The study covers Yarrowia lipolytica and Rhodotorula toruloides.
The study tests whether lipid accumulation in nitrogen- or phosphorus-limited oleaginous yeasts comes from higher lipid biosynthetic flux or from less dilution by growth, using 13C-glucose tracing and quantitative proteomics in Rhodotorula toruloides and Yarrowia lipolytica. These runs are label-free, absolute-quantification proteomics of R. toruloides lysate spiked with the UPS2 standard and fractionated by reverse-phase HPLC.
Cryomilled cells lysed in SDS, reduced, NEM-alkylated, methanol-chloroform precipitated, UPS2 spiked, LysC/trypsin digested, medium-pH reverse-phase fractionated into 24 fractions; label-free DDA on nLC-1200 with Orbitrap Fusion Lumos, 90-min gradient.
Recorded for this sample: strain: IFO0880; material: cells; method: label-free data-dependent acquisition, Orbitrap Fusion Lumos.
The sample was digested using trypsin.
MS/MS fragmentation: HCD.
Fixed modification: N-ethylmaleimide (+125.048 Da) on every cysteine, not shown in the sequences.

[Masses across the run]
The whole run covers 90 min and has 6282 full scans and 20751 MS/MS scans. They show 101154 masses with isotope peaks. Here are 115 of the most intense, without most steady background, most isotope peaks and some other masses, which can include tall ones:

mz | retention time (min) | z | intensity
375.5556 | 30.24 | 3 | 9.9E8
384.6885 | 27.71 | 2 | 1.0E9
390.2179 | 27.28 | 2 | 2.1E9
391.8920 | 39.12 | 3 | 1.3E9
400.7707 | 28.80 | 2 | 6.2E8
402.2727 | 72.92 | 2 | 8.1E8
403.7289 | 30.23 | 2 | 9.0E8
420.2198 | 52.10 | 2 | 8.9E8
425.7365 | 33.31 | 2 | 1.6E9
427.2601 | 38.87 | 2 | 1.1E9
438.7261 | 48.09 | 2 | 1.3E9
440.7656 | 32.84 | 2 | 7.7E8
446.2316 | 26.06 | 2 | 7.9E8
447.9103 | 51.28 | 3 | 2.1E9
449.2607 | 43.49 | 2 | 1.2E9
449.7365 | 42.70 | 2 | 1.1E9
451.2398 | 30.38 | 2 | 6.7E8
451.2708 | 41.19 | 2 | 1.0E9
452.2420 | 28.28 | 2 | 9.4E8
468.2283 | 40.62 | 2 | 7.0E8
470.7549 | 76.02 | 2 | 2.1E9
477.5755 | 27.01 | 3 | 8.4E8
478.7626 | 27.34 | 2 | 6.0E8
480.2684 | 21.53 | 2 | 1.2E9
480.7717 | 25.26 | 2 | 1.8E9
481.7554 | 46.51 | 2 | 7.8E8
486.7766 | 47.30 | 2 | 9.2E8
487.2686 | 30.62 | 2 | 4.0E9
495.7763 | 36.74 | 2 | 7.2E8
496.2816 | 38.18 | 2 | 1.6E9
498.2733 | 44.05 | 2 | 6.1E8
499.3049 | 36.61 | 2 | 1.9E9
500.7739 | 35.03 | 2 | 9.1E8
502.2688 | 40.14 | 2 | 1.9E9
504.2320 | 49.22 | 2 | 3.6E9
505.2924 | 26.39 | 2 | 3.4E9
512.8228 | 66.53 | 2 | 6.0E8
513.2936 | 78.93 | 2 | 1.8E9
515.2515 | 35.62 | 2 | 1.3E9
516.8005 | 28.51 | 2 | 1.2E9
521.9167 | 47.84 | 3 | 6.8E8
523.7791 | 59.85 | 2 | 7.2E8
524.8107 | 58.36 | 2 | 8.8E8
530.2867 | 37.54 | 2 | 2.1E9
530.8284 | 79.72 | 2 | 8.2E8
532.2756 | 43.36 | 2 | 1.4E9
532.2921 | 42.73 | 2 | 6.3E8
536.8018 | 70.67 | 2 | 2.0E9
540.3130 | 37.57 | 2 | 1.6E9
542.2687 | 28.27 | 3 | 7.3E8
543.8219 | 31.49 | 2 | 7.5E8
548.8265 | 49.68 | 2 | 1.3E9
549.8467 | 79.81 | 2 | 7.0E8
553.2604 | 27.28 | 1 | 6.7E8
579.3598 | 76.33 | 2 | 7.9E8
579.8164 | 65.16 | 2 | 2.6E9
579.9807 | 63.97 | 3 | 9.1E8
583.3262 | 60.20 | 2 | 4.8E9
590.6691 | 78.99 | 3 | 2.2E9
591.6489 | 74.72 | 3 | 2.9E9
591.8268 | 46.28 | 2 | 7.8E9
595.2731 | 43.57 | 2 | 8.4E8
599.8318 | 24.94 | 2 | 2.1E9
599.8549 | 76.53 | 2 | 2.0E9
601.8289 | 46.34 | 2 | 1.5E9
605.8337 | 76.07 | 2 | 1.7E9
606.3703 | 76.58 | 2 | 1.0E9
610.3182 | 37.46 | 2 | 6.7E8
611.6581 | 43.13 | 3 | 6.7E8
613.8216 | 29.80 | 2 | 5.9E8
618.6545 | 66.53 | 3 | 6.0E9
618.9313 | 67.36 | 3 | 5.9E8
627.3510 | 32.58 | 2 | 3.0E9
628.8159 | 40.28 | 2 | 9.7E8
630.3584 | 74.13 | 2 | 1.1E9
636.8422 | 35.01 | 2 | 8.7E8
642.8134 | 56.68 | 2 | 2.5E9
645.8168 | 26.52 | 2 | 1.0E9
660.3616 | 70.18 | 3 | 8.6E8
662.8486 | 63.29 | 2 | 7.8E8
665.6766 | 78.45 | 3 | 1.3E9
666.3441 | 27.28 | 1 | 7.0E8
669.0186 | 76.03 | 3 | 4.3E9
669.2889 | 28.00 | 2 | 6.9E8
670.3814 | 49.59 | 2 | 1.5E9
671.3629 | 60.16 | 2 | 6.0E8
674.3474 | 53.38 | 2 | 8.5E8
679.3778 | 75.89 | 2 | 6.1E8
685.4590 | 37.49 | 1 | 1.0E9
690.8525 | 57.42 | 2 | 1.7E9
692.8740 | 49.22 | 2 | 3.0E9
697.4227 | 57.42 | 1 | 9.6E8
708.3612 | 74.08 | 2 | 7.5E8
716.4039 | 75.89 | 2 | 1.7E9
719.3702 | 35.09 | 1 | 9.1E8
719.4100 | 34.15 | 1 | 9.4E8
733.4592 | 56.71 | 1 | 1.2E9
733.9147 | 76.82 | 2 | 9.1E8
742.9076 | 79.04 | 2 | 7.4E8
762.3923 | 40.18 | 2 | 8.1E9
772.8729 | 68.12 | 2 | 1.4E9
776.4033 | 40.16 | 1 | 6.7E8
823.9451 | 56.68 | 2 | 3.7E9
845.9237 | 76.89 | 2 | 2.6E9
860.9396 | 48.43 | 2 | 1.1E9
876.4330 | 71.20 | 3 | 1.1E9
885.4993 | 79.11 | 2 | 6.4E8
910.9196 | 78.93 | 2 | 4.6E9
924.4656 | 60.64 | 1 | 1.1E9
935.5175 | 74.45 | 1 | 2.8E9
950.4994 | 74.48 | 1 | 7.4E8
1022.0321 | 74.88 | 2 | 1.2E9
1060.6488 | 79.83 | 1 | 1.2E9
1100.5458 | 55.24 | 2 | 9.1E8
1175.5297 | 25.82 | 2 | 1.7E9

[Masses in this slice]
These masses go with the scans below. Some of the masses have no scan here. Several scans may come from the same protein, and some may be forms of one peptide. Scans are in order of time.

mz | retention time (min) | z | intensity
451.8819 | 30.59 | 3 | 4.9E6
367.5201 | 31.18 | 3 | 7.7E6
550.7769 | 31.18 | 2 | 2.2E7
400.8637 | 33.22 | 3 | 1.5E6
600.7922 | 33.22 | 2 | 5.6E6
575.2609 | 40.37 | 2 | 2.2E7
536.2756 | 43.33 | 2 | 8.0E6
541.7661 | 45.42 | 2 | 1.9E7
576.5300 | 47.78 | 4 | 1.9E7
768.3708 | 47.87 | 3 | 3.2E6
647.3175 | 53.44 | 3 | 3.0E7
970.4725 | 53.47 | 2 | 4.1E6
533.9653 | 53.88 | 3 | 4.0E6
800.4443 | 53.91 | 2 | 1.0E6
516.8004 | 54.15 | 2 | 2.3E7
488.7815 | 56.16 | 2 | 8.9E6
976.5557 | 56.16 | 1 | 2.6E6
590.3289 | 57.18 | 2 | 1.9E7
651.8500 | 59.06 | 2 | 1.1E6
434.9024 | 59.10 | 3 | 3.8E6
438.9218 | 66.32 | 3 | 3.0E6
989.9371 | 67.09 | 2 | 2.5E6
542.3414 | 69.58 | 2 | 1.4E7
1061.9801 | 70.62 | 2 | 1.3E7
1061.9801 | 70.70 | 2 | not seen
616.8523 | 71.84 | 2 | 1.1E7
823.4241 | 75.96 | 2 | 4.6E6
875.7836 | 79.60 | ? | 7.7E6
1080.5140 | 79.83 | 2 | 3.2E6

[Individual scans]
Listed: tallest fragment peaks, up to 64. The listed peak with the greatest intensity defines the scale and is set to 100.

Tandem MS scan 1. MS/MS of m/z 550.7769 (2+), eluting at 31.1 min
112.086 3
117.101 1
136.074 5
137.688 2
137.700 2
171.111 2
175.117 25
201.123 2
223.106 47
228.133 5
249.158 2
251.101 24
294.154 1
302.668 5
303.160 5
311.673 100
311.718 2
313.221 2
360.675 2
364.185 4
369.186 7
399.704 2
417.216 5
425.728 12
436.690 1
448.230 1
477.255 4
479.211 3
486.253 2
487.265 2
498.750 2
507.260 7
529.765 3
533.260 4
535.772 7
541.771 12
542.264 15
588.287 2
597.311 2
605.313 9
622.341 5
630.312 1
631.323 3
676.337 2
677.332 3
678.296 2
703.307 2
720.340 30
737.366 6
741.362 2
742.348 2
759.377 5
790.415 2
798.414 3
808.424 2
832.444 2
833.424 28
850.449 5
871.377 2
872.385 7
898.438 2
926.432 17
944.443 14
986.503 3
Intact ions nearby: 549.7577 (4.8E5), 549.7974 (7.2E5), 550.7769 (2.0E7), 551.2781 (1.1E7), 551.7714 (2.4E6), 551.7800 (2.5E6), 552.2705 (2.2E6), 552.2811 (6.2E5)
What it could be:
1) SYLDQYRR, highly likely
Labelled peaks:
m/z 175.117: y1
m/z 622.341: y4
m/z 311.673: y4++
m/z 737.366: y5
m/z 369.186: y5++
m/z 850.449: y6
m/z 425.728: y6++
m/z 507.260: y7++
m/z 251.101: b2
m/z 364.185: b3
m/z 479.211: b4
m/z 926.432: b7
m/z 477.255: y3-NH3
m/z 605.313: y4-NH3
m/z 303.160: y4-NH3++
m/z 720.340: y5-NH3
m/z 360.675: y5-NH3++
m/z 832.444: y6-H2O
m/z 833.424: y6-NH3
m/z 417.216: y6-NH3++
m/z 498.750: y7-NH3++
m/z 223.106: a2
m/z 898.438: a7
m/z 541.771: p-H2O++
m/z 542.264: p-NH3++
m/z 448.230: internal QYR
m/z 112.086: R-NH3 immonium
m/z 136.074: Y immonium

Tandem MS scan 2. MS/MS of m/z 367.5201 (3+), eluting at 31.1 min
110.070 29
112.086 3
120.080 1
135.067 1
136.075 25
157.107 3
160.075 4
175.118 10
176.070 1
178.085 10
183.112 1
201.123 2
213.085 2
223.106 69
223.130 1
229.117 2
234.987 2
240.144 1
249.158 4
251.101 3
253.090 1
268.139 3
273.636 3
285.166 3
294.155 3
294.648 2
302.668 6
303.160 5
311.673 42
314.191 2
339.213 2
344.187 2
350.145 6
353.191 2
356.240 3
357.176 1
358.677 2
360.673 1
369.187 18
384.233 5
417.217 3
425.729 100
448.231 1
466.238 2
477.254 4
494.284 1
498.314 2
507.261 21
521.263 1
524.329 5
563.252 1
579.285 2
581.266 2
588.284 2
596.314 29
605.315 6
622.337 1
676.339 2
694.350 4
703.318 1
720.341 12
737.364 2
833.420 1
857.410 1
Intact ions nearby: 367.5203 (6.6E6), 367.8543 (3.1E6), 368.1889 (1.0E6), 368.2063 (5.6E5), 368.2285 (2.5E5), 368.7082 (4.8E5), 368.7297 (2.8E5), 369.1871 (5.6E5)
The same neutral mass as scan 1, at another charge and at about the same time. Recurring here: that scan's b2, y1, y4, y4++, y5, y5++, y6++ and y7++.
What it could be:
1) SYLDQYRR, almost certain
Labelled peaks:
m/z 175.118: y1
m/z 494.284: y3
m/z 622.337: y4
m/z 311.673: y4++
m/z 737.364: y5
m/z 369.187: y5++
m/z 425.729: y6++
m/z 507.261: y7++
m/z 251.101: b2
m/z 157.107: y1-H2O
m/z 314.191: y2-NH3
m/z 477.254: y3-NH3
m/z 605.315: y4-NH3
m/z 303.160: y4-NH3++
m/z 720.341: y5-NH3
m/z 360.673: y5-NH3++
m/z 833.420: y6-NH3
m/z 417.217: y6-NH3++
m/z 223.106: a2
m/z 201.123: internal LD-CO
m/z 229.117: internal LD
m/z 357.176: internal LDQ
m/z 448.231: internal QYR
m/z 563.252: internal DQYR
m/z 112.086: R-NH3 immonium
m/z 136.075: Y immonium

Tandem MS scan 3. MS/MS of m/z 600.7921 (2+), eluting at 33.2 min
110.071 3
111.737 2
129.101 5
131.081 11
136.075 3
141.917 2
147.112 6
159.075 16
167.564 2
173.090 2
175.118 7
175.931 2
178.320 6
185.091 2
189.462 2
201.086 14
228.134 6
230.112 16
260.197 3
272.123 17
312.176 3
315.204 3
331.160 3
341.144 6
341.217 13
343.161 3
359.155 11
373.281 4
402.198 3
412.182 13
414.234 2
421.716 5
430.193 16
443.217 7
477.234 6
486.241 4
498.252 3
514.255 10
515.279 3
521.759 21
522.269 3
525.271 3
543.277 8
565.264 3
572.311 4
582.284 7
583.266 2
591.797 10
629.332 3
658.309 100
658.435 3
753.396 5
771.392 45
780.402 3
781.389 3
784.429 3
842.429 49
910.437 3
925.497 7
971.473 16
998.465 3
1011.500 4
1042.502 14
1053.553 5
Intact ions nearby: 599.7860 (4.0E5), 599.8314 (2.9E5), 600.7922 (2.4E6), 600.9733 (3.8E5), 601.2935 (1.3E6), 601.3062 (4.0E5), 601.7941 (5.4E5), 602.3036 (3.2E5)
What it could be:
1) SAAEALGSAMHR, almost certain
Labelled peaks:
m/z 175.118: y1
m/z 312.176: y2
m/z 443.217: y3
m/z 514.255: y4
m/z 658.309: y6
m/z 771.392: y7
m/z 842.429: y8
m/z 421.716: y8++
m/z 971.473: y9
m/z 486.241: y9++
m/z 1042.502: y10
m/z 521.759: y10++
m/z 159.075: b2
m/z 230.112: b3
m/z 359.155: b4
m/z 430.193: b5
m/z 543.277: b6
m/z 477.234: y9-H2O++
m/z 341.144: b4-H2O
m/z 412.182: b5-H2O
m/z 525.271: b6-H2O
m/z 582.284: b7-H2O
m/z 131.081: a2
m/z 331.160: a4
m/z 402.198: a5
m/z 515.279: a6
m/z 173.090: internal AE-CO
m/z 201.086: internal AE
m/z 272.123: internal AAE
m/z 343.161: internal AAEA
m/z 110.071: H immonium

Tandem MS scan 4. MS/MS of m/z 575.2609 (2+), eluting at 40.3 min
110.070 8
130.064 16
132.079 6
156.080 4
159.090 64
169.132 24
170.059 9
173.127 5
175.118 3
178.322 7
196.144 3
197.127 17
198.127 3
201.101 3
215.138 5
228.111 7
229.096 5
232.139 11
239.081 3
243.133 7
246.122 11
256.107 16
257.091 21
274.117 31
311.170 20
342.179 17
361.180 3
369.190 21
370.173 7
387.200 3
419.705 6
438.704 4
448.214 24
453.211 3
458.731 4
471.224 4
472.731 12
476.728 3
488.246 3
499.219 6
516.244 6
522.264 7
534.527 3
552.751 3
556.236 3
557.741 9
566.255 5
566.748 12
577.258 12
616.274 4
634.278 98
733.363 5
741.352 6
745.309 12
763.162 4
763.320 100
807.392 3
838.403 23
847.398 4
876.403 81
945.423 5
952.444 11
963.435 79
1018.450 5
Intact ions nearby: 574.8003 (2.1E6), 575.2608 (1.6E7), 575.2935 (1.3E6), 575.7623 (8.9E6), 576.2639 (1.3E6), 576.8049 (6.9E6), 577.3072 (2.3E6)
What it could be:
1) WSIEGESEGR, almost certain
Labelled peaks:
m/z 175.118: y1
m/z 232.139: y2
m/z 361.180: y3
m/z 448.214: y4
m/z 577.258: y5
m/z 634.278: y6
m/z 763.320: y7
m/z 876.403: y8
m/z 438.704: y8++
m/z 963.435: y9
m/z 274.117: b2
m/z 387.200: b3
m/z 516.244: b4
m/z 616.274: y6-H2O
m/z 745.309: y7-H2O
m/z 945.423: y9-H2O
m/z 256.107: b2-H2O
m/z 369.190: b3-H2O
m/z 246.122: a2
m/z 488.246: a4
m/z 566.255: p-H2O++
m/z 566.748: p-NH3++
m/z 215.138: internal IE-CO
m/z 243.133: internal IE
m/z 159.090: W immonium

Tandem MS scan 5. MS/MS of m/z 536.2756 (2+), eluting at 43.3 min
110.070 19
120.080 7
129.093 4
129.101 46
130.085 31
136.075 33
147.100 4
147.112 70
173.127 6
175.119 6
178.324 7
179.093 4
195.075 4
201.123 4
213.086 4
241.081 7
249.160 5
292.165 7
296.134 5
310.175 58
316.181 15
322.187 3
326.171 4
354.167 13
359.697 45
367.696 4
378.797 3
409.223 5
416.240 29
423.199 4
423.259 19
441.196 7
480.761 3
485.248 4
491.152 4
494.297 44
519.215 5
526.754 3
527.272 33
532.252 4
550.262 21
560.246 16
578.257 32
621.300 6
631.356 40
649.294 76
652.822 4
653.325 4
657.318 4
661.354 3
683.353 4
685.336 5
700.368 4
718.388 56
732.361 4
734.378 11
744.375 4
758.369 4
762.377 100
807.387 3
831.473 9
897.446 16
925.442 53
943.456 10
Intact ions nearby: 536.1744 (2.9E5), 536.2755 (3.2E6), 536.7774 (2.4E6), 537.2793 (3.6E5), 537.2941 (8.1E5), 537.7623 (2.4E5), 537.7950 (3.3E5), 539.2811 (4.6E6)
What it could be:
1) [-17.0265]-QELSHALYK, almost certain
Labelled peaks:
m/z 147.112: y1
m/z 310.175: y2
m/z 423.259: y3
m/z 494.297: y4
m/z 631.356: y5
m/z 316.181: y5++
m/z 718.388: y6
m/z 359.697: y6++
m/z 831.473: y7
m/z 416.240: y7++
m/z 480.761: y8++
m/z 241.081: b2
m/z 354.167: b3
m/z 441.196: b4
m/z 578.257: b5
m/z 649.294: b6
m/z 762.377: b7
m/z 925.442: b8
m/z 129.101: y1-H2O
m/z 130.085: y1-NH3
m/z 292.165: y2-H2O
m/z 560.246: b5-H2O
m/z 213.086: a2
m/z 326.171: a3
m/z 550.262: a5
m/z 621.300: a6
m/z 734.378: a7
m/z 897.446: a8
m/z 527.272: p-H2O++
m/z 173.127: internal LS-CO
m/z 201.123: internal LS
m/z 296.134: internal SHA
m/z 322.187: internal HAL
m/z 485.248: internal HALY
m/z 110.070: H immonium
m/z 136.075: Y immonium

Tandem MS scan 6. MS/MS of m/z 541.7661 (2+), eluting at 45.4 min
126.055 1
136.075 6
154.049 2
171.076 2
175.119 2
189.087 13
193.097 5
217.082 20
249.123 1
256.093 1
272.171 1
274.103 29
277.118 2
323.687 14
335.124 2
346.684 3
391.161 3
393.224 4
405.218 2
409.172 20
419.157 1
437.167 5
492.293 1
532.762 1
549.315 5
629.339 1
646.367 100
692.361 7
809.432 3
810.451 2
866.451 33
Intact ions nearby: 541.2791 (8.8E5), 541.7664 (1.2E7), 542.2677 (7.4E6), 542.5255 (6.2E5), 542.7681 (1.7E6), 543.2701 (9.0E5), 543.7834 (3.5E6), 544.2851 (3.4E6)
What it could be:
1) SEGYPGVAFR, almost certain
Labelled peaks:
m/z 175.119: y1
m/z 393.224: y3
m/z 492.293: y4
m/z 549.315: y5
m/z 646.367: y6
m/z 323.687: y6++
m/z 809.432: y7
m/z 405.218: y7++
m/z 866.451: y8
m/z 217.082: b2
m/z 274.103: b3
m/z 437.167: b4
m/z 629.339: y6-NH3
m/z 256.093: b3-H2O
m/z 419.157: b4-H2O
m/z 189.087: a2
m/z 409.172: a4
m/z 532.762: p-H2O++
m/z 136.075: Y immonium

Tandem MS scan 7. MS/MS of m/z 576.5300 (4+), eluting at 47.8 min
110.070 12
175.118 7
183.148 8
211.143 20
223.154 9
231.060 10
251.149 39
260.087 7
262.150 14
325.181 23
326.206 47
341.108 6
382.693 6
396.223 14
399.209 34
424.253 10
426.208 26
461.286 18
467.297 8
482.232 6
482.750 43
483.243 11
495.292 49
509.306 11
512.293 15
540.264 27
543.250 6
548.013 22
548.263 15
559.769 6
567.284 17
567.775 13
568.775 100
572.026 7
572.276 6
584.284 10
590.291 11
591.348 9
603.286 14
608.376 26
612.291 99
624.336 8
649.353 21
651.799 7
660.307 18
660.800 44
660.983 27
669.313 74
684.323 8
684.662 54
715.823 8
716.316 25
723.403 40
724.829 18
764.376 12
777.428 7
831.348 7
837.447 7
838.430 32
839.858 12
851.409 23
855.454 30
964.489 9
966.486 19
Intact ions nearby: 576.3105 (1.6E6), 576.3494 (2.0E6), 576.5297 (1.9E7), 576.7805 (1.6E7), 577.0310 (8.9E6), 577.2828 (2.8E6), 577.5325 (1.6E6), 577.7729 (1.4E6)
What it could be:
1) VPLNALDDQNSGDLSDHIHSR, almost certain
Labelled peaks:
m/z 175.118: y1
m/z 262.150: y2
m/z 399.209: y3
m/z 512.293: y4
m/z 649.353: y5
m/z 325.181: y5++
m/z 764.376: y6
m/z 382.693: y6++
m/z 851.409: y7
m/z 426.208: y7++
m/z 964.489: y8
m/z 482.750: y8++
m/z 540.264: y9++
m/z 568.775: y10++
m/z 612.291: y11++
m/z 669.313: y12++
m/z 424.253: b4
m/z 495.292: b5
m/z 608.376: b6
m/z 723.403: b7
m/z 838.430: b8
m/z 966.486: b9
m/z 559.769: y10-H2O++
m/z 603.286: y11-H2O++
m/z 660.307: y12-H2O++
m/z 660.800: y12-NH3++
m/z 724.829: y13-NH3++
m/z 839.858: y15-NH3++
m/z 591.348: b6-NH3
m/z 467.297: a5
m/z 572.026: p-H2O++++
m/z 572.276: p-NH3++++
m/z 183.148: internal PL-CO
m/z 211.143: internal PL
m/z 223.154: internal HI-CO
m/z 231.060: internal DD
m/z 251.149: internal HI
m/z 260.087: internal SGD
m/z 396.223: internal PLNA
m/z 509.306: internal PLNAL
m/z 624.336: internal PLNALD
m/z 110.070: H immonium

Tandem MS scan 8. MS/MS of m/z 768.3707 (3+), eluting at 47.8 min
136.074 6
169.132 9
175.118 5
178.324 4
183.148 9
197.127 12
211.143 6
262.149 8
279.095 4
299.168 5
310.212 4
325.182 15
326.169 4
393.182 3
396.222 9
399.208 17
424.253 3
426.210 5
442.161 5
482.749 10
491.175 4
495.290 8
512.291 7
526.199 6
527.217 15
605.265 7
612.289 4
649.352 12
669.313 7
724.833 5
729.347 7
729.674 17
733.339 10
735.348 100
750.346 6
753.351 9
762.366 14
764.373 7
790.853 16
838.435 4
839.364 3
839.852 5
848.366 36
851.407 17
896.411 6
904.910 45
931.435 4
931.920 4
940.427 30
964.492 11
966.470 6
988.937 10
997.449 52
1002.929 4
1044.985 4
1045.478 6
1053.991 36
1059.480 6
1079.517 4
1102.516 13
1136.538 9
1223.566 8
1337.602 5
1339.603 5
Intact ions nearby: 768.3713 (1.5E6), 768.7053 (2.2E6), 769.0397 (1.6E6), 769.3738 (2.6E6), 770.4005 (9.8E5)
The same neutral mass as scan 7, in a different charge state and at about the same time. Recurring here: scan 7's y5++, y6, y7, y7++, y8, y8++, y11++ and y12++.
What it could be:
1) VPLNALDDQNSGDLSDHIHSR, almost certain
Labelled peaks:
m/z 175.118: y1
m/z 262.149: y2
m/z 399.208: y3
m/z 512.291: y4
m/z 649.352: y5
m/z 325.182: y5++
m/z 764.373: y6
m/z 851.407: y7
m/z 426.210: y7++
m/z 964.492: y8
m/z 482.749: y8++
m/z 1079.517: y9
m/z 1136.538: y10
m/z 1223.566: y11
m/z 612.289: y11++
m/z 1337.602: y12
m/z 669.313: y12++
m/z 733.339: y13++
m/z 790.853: y14++
m/z 848.366: y15++
m/z 904.910: y16++
m/z 940.427: y17++
m/z 997.449: y18++
m/z 1053.991: y19++
m/z 1102.516: y20++
m/z 735.348: y20+++
m/z 197.127: b2
m/z 310.212: b3
m/z 424.253: b4
m/z 495.290: b5
m/z 838.435: b8
m/z 1339.603: b13
m/z 896.411: b17++
m/z 724.833: y13-NH3++
m/z 839.364: y15-H2O++
m/z 839.852: y15-NH3++
m/z 931.920: y17-NH3++
m/z 988.937: y18-NH3++
m/z 1044.985: y19-H2O++
m/z 1045.478: y19-NH3++
m/z 169.132: a2
m/z 762.366: p-H2O+++
m/z 183.148: internal PL-CO
m/z 211.143: internal PL
m/z 299.168: internal LNA
m/z 396.222: internal PLNA

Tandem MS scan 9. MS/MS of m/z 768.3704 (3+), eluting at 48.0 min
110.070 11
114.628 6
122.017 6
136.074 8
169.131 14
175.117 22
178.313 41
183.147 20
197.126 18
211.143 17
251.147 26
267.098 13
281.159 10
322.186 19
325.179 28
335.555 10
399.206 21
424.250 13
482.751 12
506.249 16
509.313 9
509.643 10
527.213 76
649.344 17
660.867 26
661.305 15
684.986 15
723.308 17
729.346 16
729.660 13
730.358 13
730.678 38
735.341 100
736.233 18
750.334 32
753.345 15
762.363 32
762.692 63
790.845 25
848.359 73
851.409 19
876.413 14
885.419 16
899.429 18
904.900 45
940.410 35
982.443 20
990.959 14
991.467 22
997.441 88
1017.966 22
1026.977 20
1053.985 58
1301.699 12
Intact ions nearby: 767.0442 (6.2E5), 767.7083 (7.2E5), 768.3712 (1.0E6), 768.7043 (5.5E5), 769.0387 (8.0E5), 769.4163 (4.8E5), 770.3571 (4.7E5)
Same precursor as scan 8 and at about the same time. Shared peaks include scan 8's y8++, y14++, y15++, y16++, y17++, y18++, y19++ and y20+++.
What it could be:
1) VPLNALDDQNSGDLSDHIHSR, almost certain
Labelled peaks:
m/z 175.117: y1
m/z 399.206: y3
m/z 649.344: y5
m/z 325.179: y5++
m/z 851.409: y7
m/z 482.751: y8++
m/z 790.845: y14++
m/z 848.359: y15++
m/z 904.900: y16++
m/z 940.410: y17++
m/z 997.441: y18++
m/z 1053.985: y19++
m/z 735.341: y20+++
m/z 197.126: b2
m/z 424.250: b4
m/z 169.131: a2
m/z 762.363: p-H2O+++
m/z 762.692: p-NH3+++
m/z 183.147: internal PL-CO
m/z 211.143: internal PL
m/z 251.147: internal HI
m/z 110.070: H immonium

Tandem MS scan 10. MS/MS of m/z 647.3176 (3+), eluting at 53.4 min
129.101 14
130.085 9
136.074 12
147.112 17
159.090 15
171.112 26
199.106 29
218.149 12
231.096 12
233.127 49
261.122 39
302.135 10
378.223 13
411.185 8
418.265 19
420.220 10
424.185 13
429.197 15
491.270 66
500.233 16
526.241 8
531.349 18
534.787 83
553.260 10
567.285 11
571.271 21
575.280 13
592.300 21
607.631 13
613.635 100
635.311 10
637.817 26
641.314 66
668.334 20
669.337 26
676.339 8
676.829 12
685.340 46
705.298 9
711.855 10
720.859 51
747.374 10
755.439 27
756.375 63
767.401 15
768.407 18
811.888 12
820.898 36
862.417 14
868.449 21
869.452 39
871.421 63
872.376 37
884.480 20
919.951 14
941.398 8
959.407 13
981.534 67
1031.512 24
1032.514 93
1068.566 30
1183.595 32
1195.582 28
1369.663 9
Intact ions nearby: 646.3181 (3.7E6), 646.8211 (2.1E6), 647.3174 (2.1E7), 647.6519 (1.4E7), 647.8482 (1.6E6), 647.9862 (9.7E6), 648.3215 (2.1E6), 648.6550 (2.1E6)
What it could be:
1) TPTEAAWDSPESHISLAK, almost certain
Labelled peaks:
m/z 147.112: y1
m/z 218.149: y2
m/z 418.265: y4
m/z 531.349: y5
m/z 755.439: y7
m/z 378.223: y7++
m/z 884.480: y8
m/z 981.534: y9
m/z 491.270: y9++
m/z 1068.566: y10
m/z 534.787: y10++
m/z 1183.595: y11
m/z 592.300: y11++
m/z 1369.663: y12
m/z 685.340: y12++
m/z 720.859: y13++
m/z 756.375: y14++
m/z 820.898: y15++
m/z 871.421: y16++
m/z 919.951: y17++
m/z 613.635: y17+++
m/z 199.106: b2
m/z 429.197: b4
m/z 500.233: b5
m/z 571.271: b6
m/z 872.376: b8
m/z 959.407: b9
m/z 705.298: b13++
m/z 129.101: y1-H2O
m/z 130.085: y1-NH3
m/z 676.339: y12-H2O++
m/z 676.829: y12-NH3++
m/z 711.855: y13-H2O++
m/z 747.374: y14-H2O++
m/z 811.888: y15-H2O++
m/z 862.417: y16-H2O++
m/z 411.185: b4-H2O
m/z 553.260: b6-H2O
m/z 941.398: b9-H2O
m/z 171.112: a2
m/z 641.314: p-H2O+++
m/z 231.096: internal TE
m/z 302.135: internal TEA
m/z 159.090: W immonium

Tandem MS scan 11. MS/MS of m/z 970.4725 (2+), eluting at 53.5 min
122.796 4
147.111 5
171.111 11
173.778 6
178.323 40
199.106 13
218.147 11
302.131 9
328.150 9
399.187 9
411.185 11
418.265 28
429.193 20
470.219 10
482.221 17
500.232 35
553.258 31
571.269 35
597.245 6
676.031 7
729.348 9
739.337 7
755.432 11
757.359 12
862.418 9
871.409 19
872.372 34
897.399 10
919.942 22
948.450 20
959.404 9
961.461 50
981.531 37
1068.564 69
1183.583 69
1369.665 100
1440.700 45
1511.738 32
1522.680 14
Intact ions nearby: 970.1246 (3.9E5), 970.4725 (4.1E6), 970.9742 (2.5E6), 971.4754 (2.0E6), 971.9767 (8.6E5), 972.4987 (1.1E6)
The same neutral mass as scan 10, in a different charge state and at about the same time. Shared peaks include scan 10's y4, y7, y9, y10, y11, y12, y16++ and y17++.
What it could be:
1) TPTEAAWDSPESHISLAK, almost certain
Labelled peaks:
m/z 147.111: y1
m/z 218.147: y2
m/z 418.265: y4
m/z 755.432: y7
m/z 981.531: y9
m/z 1068.564: y10
m/z 1183.583: y11
m/z 1369.665: y12
m/z 1440.700: y13
m/z 1511.738: y14
m/z 871.409: y16++
m/z 919.942: y17++
m/z 199.106: b2
m/z 429.193: b4
m/z 500.232: b5
m/z 571.269: b6
m/z 872.372: b8
m/z 959.404: b9
m/z 1522.680: b14
m/z 862.418: y16-H2O++
m/z 411.185: b4-H2O
m/z 482.221: b5-H2O
m/z 553.258: b6-H2O
m/z 739.337: b7-H2O
m/z 171.111: a2
m/z 961.461: p-H2O++
m/z 302.131: internal TEA
m/z 328.150: internal PTE
m/z 399.187: internal PTEA
m/z 470.219: internal PTEAA

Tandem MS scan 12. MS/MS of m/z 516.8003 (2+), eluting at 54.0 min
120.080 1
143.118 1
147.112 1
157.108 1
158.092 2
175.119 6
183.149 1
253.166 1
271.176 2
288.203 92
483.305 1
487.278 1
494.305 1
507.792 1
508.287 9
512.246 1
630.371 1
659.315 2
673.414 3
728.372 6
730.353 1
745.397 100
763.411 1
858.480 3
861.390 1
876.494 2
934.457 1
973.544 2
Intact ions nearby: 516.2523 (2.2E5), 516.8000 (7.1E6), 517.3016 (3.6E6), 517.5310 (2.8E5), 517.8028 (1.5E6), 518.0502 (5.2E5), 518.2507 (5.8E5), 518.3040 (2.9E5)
What it could be:
1) RINVFDLR, almost certain
Labelled peaks:
m/z 175.119: y1
m/z 288.203: y2
m/z 763.411: y6
m/z 876.494: y7
m/z 483.305: b4
m/z 630.371: b5
m/z 745.397: b6
m/z 858.480: b7
m/z 157.108: y1-H2O
m/z 158.092: y1-NH3
m/z 271.176: y2-NH3
m/z 253.166: b2-NH3
m/z 728.372: b6-NH3
m/z 507.792: p-H2O++
m/z 508.287: p-NH3++
m/z 120.080: F immonium

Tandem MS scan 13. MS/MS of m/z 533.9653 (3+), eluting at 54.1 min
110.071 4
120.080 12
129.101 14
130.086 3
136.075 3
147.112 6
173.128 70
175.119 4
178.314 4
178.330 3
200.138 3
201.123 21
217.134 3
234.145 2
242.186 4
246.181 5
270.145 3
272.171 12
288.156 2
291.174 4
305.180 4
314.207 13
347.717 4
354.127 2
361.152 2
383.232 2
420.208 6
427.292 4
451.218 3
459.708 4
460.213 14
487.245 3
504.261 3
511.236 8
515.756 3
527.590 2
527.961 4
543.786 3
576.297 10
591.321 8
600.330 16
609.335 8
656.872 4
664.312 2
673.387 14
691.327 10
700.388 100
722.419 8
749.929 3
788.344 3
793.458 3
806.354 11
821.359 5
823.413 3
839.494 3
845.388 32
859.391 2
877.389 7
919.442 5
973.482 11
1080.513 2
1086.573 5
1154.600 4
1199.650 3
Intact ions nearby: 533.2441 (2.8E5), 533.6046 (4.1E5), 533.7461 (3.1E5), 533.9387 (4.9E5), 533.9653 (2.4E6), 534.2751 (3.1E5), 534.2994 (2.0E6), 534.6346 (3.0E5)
What it could be:
1) TVSILLKPEDEEVK, almost certain
Labelled peaks:
m/z 147.112: y1
m/z 246.181: y2
m/z 504.261: y4
m/z 845.388: y7
m/z 973.482: y8
m/z 487.245: y8++
m/z 1086.573: y9
m/z 543.786: y9++
m/z 1199.650: y10
m/z 600.330: y10++
m/z 656.872: y11++
m/z 700.388: y12++
m/z 749.929: y13++
m/z 201.123: b2
m/z 288.156: b3
m/z 129.101: y1-H2O
m/z 130.086: y1-NH3
m/z 591.321: y10-H2O++
m/z 270.145: b3-H2O
m/z 383.232: b4-H2O
m/z 173.128: a2
m/z 527.961: p-H2O+++
m/z 242.186: internal LK
m/z 314.207: internal SIL
m/z 427.292: internal SILL

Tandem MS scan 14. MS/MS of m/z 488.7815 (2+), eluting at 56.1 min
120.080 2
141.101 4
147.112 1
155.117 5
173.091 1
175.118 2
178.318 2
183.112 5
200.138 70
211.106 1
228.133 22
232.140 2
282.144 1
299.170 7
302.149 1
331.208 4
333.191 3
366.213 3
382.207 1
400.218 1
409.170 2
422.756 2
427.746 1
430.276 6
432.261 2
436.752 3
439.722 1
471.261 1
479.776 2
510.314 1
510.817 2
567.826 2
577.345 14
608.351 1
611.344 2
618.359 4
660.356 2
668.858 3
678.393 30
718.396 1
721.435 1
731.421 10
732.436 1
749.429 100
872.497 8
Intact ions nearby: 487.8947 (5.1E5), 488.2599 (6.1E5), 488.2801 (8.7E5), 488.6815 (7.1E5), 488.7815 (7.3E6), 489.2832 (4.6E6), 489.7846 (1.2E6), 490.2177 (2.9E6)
What it could be:
1) NIATFVVGR, almost certain
Labelled peaks:
m/z 175.118: y1
m/z 232.140: y2
m/z 331.208: y3
m/z 430.276: y4
m/z 577.345: y5
m/z 678.393: y6
m/z 749.429: y7
m/z 228.133: b2
m/z 299.170: b3
m/z 400.218: b4
m/z 731.421: y7-H2O
m/z 366.213: y7-H2O++
m/z 422.756: y8-H2O++
m/z 211.106: b2-NH3
m/z 282.144: b3-NH3
m/z 382.207: b4-H2O
m/z 200.138: a2
m/z 479.776: p-H2O++
m/z 173.091: internal AT
m/z 120.080: F immonium

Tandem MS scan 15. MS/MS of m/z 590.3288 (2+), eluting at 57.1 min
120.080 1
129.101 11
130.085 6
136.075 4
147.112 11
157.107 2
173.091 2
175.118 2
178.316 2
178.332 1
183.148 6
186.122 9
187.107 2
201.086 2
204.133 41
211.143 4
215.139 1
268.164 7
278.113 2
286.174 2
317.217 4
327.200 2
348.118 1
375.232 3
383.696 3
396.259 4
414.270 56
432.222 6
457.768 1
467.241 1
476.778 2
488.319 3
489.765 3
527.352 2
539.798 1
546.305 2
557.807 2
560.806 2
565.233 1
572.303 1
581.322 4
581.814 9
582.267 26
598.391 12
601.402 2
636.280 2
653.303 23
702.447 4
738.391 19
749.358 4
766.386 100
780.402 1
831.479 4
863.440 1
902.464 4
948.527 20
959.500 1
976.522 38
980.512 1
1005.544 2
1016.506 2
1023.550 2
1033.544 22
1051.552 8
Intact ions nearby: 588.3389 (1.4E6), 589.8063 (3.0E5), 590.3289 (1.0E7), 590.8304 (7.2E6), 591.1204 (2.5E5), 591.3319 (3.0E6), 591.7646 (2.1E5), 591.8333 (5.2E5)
What it could be:
1) RYFDALPLGK, almost certain
Labelled peaks:
m/z 147.112: y1
m/z 204.133: y2
m/z 317.217: y3
m/z 414.270: y4
m/z 527.352: y5
m/z 598.391: y6
m/z 1023.550: y9
m/z 467.241: b3
m/z 582.267: b4
m/z 653.303: b5
m/z 766.386: b6
m/z 383.696: b6++
m/z 863.440: b7
m/z 432.222: b7++
m/z 976.522: b8
m/z 1033.544: b9
m/z 129.101: y1-H2O
m/z 130.085: y1-NH3
m/z 186.122: y2-H2O
m/z 187.107: y2-NH3
m/z 396.259: y4-H2O
m/z 1005.544: y9-H2O
m/z 565.233: b4-NH3
m/z 636.280: b5-NH3
m/z 749.358: b6-NH3
m/z 959.500: b8-NH3
m/z 738.391: a6
m/z 948.527: a8
m/z 581.322: p-H2O++
m/z 581.814: p-NH3++
m/z 183.148: internal LP-CO
m/z 211.143: internal LP
m/z 268.164: internal PLG
m/z 120.080: F immonium
m/z 136.075: Y immonium

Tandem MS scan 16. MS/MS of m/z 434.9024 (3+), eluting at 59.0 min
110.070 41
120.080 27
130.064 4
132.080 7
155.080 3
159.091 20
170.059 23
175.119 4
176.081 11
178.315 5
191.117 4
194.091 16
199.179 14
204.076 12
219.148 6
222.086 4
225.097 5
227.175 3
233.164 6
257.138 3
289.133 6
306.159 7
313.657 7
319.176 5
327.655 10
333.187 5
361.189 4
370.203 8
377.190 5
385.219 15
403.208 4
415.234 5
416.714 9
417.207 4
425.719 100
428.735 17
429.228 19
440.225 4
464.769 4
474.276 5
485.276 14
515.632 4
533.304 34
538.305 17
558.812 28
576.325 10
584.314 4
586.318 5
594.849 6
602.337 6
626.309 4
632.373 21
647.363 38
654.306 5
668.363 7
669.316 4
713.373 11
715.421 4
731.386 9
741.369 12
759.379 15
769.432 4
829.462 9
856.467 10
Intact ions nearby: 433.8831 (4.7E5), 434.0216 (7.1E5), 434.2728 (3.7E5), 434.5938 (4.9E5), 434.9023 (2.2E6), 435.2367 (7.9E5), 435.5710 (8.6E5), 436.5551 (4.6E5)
What it could be:
1) WFLSHVVTGTR, almost certain
Labelled peaks:
m/z 175.119: y1
m/z 333.187: y3
m/z 533.304: y5
m/z 632.373: y6
m/z 769.432: y7
m/z 385.219: y7++
m/z 856.467: y8
m/z 428.735: y8++
m/z 485.276: y9++
m/z 558.812: y10++
m/z 417.207: y4-NH3
m/z 306.159: a2
m/z 429.228: p-NH3+++
m/z 110.070: H immonium
m/z 120.080: F immonium
m/z 159.091: W immonium

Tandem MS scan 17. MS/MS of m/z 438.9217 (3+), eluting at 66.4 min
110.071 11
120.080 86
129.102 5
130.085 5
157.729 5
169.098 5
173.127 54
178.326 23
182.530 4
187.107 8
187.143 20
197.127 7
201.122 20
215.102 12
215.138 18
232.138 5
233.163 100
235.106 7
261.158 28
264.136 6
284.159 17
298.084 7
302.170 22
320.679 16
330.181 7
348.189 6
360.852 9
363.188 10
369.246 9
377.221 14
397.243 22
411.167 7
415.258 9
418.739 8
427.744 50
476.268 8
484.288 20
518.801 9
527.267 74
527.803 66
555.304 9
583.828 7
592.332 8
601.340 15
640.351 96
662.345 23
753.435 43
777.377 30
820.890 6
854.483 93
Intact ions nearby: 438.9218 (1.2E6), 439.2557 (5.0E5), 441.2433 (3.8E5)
What it could be:
1) LFSITIISHAGR, almost certain
Labelled peaks:
m/z 232.138: y2
m/z 527.267: y5
m/z 264.136: y5++
m/z 640.351: y6
m/z 320.679: y6++
m/z 753.435: y7
m/z 377.221: y7++
m/z 854.483: y8
m/z 427.744: y8++
m/z 484.288: y9++
m/z 527.803: y10++
m/z 601.340: y11++
m/z 261.158: b2
m/z 348.189: b3
m/z 418.739: y8-H2O++
m/z 518.801: y10-H2O++
m/z 592.332: y11-H2O++
m/z 330.181: b3-H2O
m/z 233.163: a2
m/z 173.127: internal SI-CO
m/z 187.143: internal IT-CO
m/z 197.127: internal IT-H2O
m/z 201.122: internal SI
m/z 215.138: internal IT
m/z 235.106: internal FS
m/z 284.159: internal SIT-H2O
m/z 302.170: internal SIT
m/z 110.071: H immonium
m/z 120.080: F immonium

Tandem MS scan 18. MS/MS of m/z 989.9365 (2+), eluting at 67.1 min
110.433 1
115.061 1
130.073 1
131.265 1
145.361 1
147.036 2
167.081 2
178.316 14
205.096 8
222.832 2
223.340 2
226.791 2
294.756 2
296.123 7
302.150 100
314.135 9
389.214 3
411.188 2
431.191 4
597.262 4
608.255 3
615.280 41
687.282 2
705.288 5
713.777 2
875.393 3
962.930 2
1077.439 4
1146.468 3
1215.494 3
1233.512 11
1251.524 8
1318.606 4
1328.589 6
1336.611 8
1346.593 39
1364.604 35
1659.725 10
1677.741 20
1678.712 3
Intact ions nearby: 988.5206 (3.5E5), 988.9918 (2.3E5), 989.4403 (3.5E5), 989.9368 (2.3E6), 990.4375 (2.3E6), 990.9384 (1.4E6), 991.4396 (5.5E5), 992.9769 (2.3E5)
What it could be:
1) ETSSHYGLDSSSIPSEPW, highly likely
Labelled peaks:
m/z 205.096: y1
m/z 302.150: y2
m/z 431.191: y3
m/z 615.280: y5
m/z 705.288: b6
m/z 875.393: b8
m/z 1077.439: b10
m/z 1251.524: b12
m/z 1364.604: b13
m/z 1677.741: b16
m/z 597.262: y5-H2O
m/z 687.282: b6-H2O
m/z 1146.468: b11-H2O
m/z 1233.512: b12-H2O
m/z 1346.593: b13-H2O
m/z 1659.725: b16-H2O
m/z 1336.611: a13
m/z 296.123: internal PSE-H2O
m/z 314.135: internal PSE
m/z 411.188: internal PSEP

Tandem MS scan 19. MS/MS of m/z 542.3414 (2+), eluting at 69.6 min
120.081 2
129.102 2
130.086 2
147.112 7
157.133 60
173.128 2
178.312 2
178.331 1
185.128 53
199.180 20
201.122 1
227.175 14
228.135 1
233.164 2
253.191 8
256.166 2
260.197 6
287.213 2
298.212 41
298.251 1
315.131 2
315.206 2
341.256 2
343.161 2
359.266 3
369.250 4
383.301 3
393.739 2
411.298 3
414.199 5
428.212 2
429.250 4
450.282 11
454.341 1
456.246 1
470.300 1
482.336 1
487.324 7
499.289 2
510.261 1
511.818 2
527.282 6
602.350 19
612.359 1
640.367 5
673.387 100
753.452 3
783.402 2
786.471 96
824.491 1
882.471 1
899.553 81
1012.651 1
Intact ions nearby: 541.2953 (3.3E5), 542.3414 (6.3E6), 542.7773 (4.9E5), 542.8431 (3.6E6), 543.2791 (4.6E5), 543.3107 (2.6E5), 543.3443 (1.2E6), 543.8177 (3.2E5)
What it could be:
1) ALLLADQVLK, almost certain
Labelled peaks:
m/z 147.112: y1
m/z 260.197: y2
m/z 359.266: y3
m/z 487.324: y4
m/z 602.350: y5
m/z 673.387: y6
m/z 786.471: y7
m/z 393.739: y7++
m/z 899.553: y8
m/z 450.282: y8++
m/z 185.128: b2
m/z 298.212: b3
m/z 411.298: b4
m/z 482.336: b5
m/z 824.491: b8
m/z 129.102: y1-H2O
m/z 130.086: y1-NH3
m/z 341.256: y3-H2O
m/z 470.300: y4-NH3
m/z 157.133: a2
m/z 383.301: a4
m/z 454.341: a5
m/z 199.180: internal LL-CO
m/z 227.175: internal LL
m/z 228.135: internal QV
m/z 315.131: internal ADQ
m/z 343.161: internal DQV
m/z 414.199: internal ADQV
m/z 428.212: internal LADQ
m/z 456.246: internal DQVL

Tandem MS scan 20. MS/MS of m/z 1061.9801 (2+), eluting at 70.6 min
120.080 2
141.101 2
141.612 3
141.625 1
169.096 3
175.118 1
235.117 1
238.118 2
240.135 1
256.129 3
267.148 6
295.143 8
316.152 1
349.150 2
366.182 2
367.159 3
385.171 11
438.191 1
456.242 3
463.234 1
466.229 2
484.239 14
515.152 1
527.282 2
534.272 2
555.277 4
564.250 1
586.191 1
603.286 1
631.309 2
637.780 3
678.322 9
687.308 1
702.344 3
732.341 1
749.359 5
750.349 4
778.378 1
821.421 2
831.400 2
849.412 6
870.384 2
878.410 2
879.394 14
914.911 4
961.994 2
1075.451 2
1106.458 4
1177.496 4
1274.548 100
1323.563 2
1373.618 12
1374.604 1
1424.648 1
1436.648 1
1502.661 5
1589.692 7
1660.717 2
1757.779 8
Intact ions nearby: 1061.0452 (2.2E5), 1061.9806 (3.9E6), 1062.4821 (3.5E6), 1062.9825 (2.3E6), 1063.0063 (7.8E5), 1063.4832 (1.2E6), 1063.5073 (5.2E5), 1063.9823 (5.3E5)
What it could be:
1) FFAPASEVPACEAPSSMTR, almost certain
Labelled peaks:
m/z 175.118: y1
m/z 678.322: y6
m/z 749.359: y7
m/z 878.410: y8
m/z 1106.458: y9
m/z 1177.496: y10
m/z 1274.548: y11
m/z 637.780: y11++
m/z 1373.618: y12
m/z 687.308: y12++
m/z 1502.661: y13
m/z 1589.692: y14
m/z 1660.717: y15
m/z 1757.779: y16
m/z 879.394: y16++
m/z 914.911: y17++
m/z 295.143: b2
m/z 366.182: b3
m/z 463.234: b4
m/z 534.272: b5
m/z 750.349: b7
m/z 849.412: b8
m/z 1374.604: b12
m/z 564.250: y5-NH3
m/z 870.384: y16-H2O++
m/z 603.286: b6-H2O
m/z 732.341: b7-H2O
m/z 831.400: b8-H2O
m/z 267.148: a2
m/z 821.421: a8
m/z 141.101: internal AP-CO
m/z 169.096: internal AP
m/z 238.118: internal PAS-H2O
m/z 240.135: internal APA
m/z 256.129: internal PAS
m/z 316.152: internal SEV
m/z 385.171: internal PASE
m/z 484.239: internal PASEV
m/z 120.080: F immonium

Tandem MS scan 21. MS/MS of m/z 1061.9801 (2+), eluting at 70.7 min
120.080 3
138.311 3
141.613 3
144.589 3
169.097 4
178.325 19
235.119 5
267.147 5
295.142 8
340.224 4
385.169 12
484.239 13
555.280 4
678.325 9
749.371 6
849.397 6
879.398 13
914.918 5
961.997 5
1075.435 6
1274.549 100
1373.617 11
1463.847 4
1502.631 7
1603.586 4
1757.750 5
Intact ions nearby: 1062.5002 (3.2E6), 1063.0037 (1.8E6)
Same precursor as scan 20 and at about the same time. Recurring here: that scan's y6, y7, y11, y12, y13, y16, y16++ and y17++.
What it could be:
1) FFAPASEVPACEAPSSMTR, highly likely
Labelled peaks:
m/z 678.325: y6
m/z 749.371: y7
m/z 1274.549: y11
m/z 1373.617: y12
m/z 1502.631: y13
m/z 1757.750: y16
m/z 879.398: y16++
m/z 914.918: y17++
m/z 295.142: b2
m/z 267.147: a2
m/z 169.097: internal AP
m/z 385.169: internal PASE
m/z 484.239: internal PASEV
m/z 120.080: F immonium

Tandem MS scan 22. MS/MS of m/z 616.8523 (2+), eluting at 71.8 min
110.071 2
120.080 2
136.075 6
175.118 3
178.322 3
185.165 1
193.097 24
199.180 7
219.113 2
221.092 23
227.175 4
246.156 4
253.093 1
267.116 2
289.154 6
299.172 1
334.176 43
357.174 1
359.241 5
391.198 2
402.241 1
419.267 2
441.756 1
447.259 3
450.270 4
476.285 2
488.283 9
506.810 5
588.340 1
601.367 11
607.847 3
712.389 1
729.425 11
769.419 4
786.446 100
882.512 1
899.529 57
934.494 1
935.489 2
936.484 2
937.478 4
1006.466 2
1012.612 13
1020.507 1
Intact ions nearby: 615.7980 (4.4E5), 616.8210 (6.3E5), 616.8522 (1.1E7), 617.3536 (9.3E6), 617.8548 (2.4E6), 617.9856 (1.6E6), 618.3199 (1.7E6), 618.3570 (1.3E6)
What it could be:
1) GYLLGQLEIAR, almost certain
Labelled peaks:
m/z 175.118: y1
m/z 246.156: y2
m/z 359.241: y3
m/z 488.283: y4
m/z 601.367: y5
m/z 729.425: y6
m/z 786.446: y7
m/z 899.529: y8
m/z 450.270: y8++
m/z 1012.612: y9
m/z 506.810: y9++
m/z 588.340: y10++
m/z 221.092: b2
m/z 334.176: b3
m/z 447.259: b4
m/z 769.419: y7-NH3
m/z 441.756: y8-NH3++
m/z 193.097: a2
m/z 419.267: a4
m/z 607.847: p-H2O++
m/z 199.180: internal LL-CO
m/z 227.175: internal LL
m/z 299.172: internal LGQ
m/z 136.075: Y immonium

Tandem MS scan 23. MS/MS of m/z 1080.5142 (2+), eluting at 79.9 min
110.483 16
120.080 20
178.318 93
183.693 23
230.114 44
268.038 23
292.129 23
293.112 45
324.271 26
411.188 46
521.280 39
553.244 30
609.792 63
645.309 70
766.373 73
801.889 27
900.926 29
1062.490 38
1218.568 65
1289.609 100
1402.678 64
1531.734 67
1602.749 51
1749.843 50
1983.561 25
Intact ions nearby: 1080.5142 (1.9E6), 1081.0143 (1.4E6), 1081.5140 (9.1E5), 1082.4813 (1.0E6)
What it could be:
1) AAQLHPDNEELALEAFTQY, highly likely
Labelled peaks:
m/z 411.188: y3
m/z 521.280: b5
m/z 553.244: b10++
m/z 1218.568: b11
m/z 609.792: b11++
m/z 1289.609: b12
m/z 645.309: b12++
m/z 1402.678: b13
m/z 1531.734: b14
m/z 766.373: b14++
m/z 1602.749: b15
m/z 801.889: b15++
m/z 1749.843: b16
m/z 292.129: y2-H2O
m/z 293.112: y2-NH3
m/z 230.114: internal TQ
m/z 120.080: F immonium

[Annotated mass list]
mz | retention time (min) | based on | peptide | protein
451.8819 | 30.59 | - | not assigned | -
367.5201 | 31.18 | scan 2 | SYLDQYRR | Methyltransferase type 11 (A0A2T0A711)
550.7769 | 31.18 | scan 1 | SYLDQYRR | Methyltransferase type 11 (A0A2T0A711)
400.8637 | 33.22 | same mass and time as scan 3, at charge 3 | SAAEALGSAMHR | Actin cytoskeleton organization protein (A0A0K3CHD2)
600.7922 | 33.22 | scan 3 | SAAEALGSAMHR | Actin cytoskeleton organization protein (A0A0K3CHD2)
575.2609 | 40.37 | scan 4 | WSIEGESEGR | WD repeat protein 61 (A0A511KG21)
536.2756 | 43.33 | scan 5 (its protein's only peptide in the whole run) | [-17.0265]-QELSHALYK | Pre-mRNA-processing factor 19 (A0A0K3C7T7) (rests on one peptide)
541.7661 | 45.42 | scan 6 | SEGYPGVAFR | Nonribosomal peptide synthetase 4 (A0A0K3CCY9)
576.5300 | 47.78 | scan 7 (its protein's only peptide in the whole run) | VPLNALDDQNSGDLSDHIHSR | Proteophosphoglycan ppg4 (A0A0K3CJA1) (rests on one peptide)
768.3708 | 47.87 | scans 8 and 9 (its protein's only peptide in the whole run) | VPLNALDDQNSGDLSDHIHSR | Proteophosphoglycan ppg4 (A0A0K3CJA1) (rests on one peptide)
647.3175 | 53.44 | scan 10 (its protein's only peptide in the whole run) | TPTEAAWDSPESHISLAK | cystathionine beta-synthase (A0A2T0A4L2) (rests on one peptide)
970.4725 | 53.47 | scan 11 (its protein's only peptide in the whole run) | TPTEAAWDSPESHISLAK | cystathionine beta-synthase (A0A2T0A4L2) (rests on one peptide)
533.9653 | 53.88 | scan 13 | TVSILLKPEDEEVK | Nonribosomal peptide synthetase 4 (A0A0K3CCY9)
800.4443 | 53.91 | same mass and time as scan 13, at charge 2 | TVSILLKPEDEEVK | Nonribosomal peptide synthetase 4 (A0A0K3CCY9)
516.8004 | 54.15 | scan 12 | RINVFDLR | WD repeat protein 61 (A0A511KG21)
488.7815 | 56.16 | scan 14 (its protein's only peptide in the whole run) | NIATFVVGR | RHTO0S06e00452g1_1 (A0A061B2Q7) (rests on one peptide)
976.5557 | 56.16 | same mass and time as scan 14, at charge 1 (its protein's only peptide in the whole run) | NIATFVVGR | RHTO0S06e00452g1_1 (A0A061B2Q7) (rests on one peptide)
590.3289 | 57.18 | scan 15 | RYFDALPLGK | Actin cytoskeleton organization protein (A0A0K3CHD2)
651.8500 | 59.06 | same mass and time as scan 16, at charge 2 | WFLSHVVTGTR | Nonribosomal peptide synthetase 4 (A0A0K3CCY9)
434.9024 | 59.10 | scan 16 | WFLSHVVTGTR | Nonribosomal peptide synthetase 4 (A0A0K3CCY9)
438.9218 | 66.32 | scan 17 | LFSITIISHAGR | Methyltransferase type 11 (A0A2T0A711)
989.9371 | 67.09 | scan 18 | ETSSHYGLDSSSIPSEPW | Methyltransferase type 11 (A0A2T0A711)
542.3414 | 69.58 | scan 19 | ALLLADQVLK | Actin cytoskeleton organization protein (A0A0K3CHD2)
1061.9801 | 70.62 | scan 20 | FFAPASEVPACEAPSSMTR | Actin cytoskeleton organization protein (A0A0K3CHD2)
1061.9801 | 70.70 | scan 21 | FFAPASEVPACEAPSSMTR | Actin cytoskeleton organization protein (A0A0K3CHD2)
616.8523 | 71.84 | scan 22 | GYLLGQLEIAR | Actin cytoskeleton organization protein (A0A0K3CHD2)
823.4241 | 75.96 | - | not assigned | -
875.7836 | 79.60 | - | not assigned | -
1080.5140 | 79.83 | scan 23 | AAQLHPDNEELALEAFTQY | Actin cytoskeleton organization protein (A0A0K3CHD2)

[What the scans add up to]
- Scans 1, 2, 17 and 18: 3 peptides of Methyltransferase type 11 (AAT19DRAFT_15273, A0A2T0A711). These scans cover residues 265-276, 743-760 and 906-913 of its 1344 residues.
- Scans 3, 15, 19, 20, 21, 22 and 23: 6 peptides of Actin cytoskeleton organization protein (FGENESH: predicted gene_7.191, A0A0K3CHD2). These scans cover residues 42-51, 127-145, 397-407, 507-516, 760-778 and 936-947 of its 951 residues.
- Scans 4 and 12: 2 peptides of WD repeat protein 61 (Rt10032_c07g3337, A0A511KG21). These scans cover residues 115-124 and 237-244 of its 511 residues.
- Scans 6, 13 and 16: 3 peptides of Nonribosomal peptide synthetase 4 (FGENESH: predicted gene_4.84, A0A0K3CCY9). These scans cover residues 152-162, 901-910 and 1044-1057 of its 1518 residues.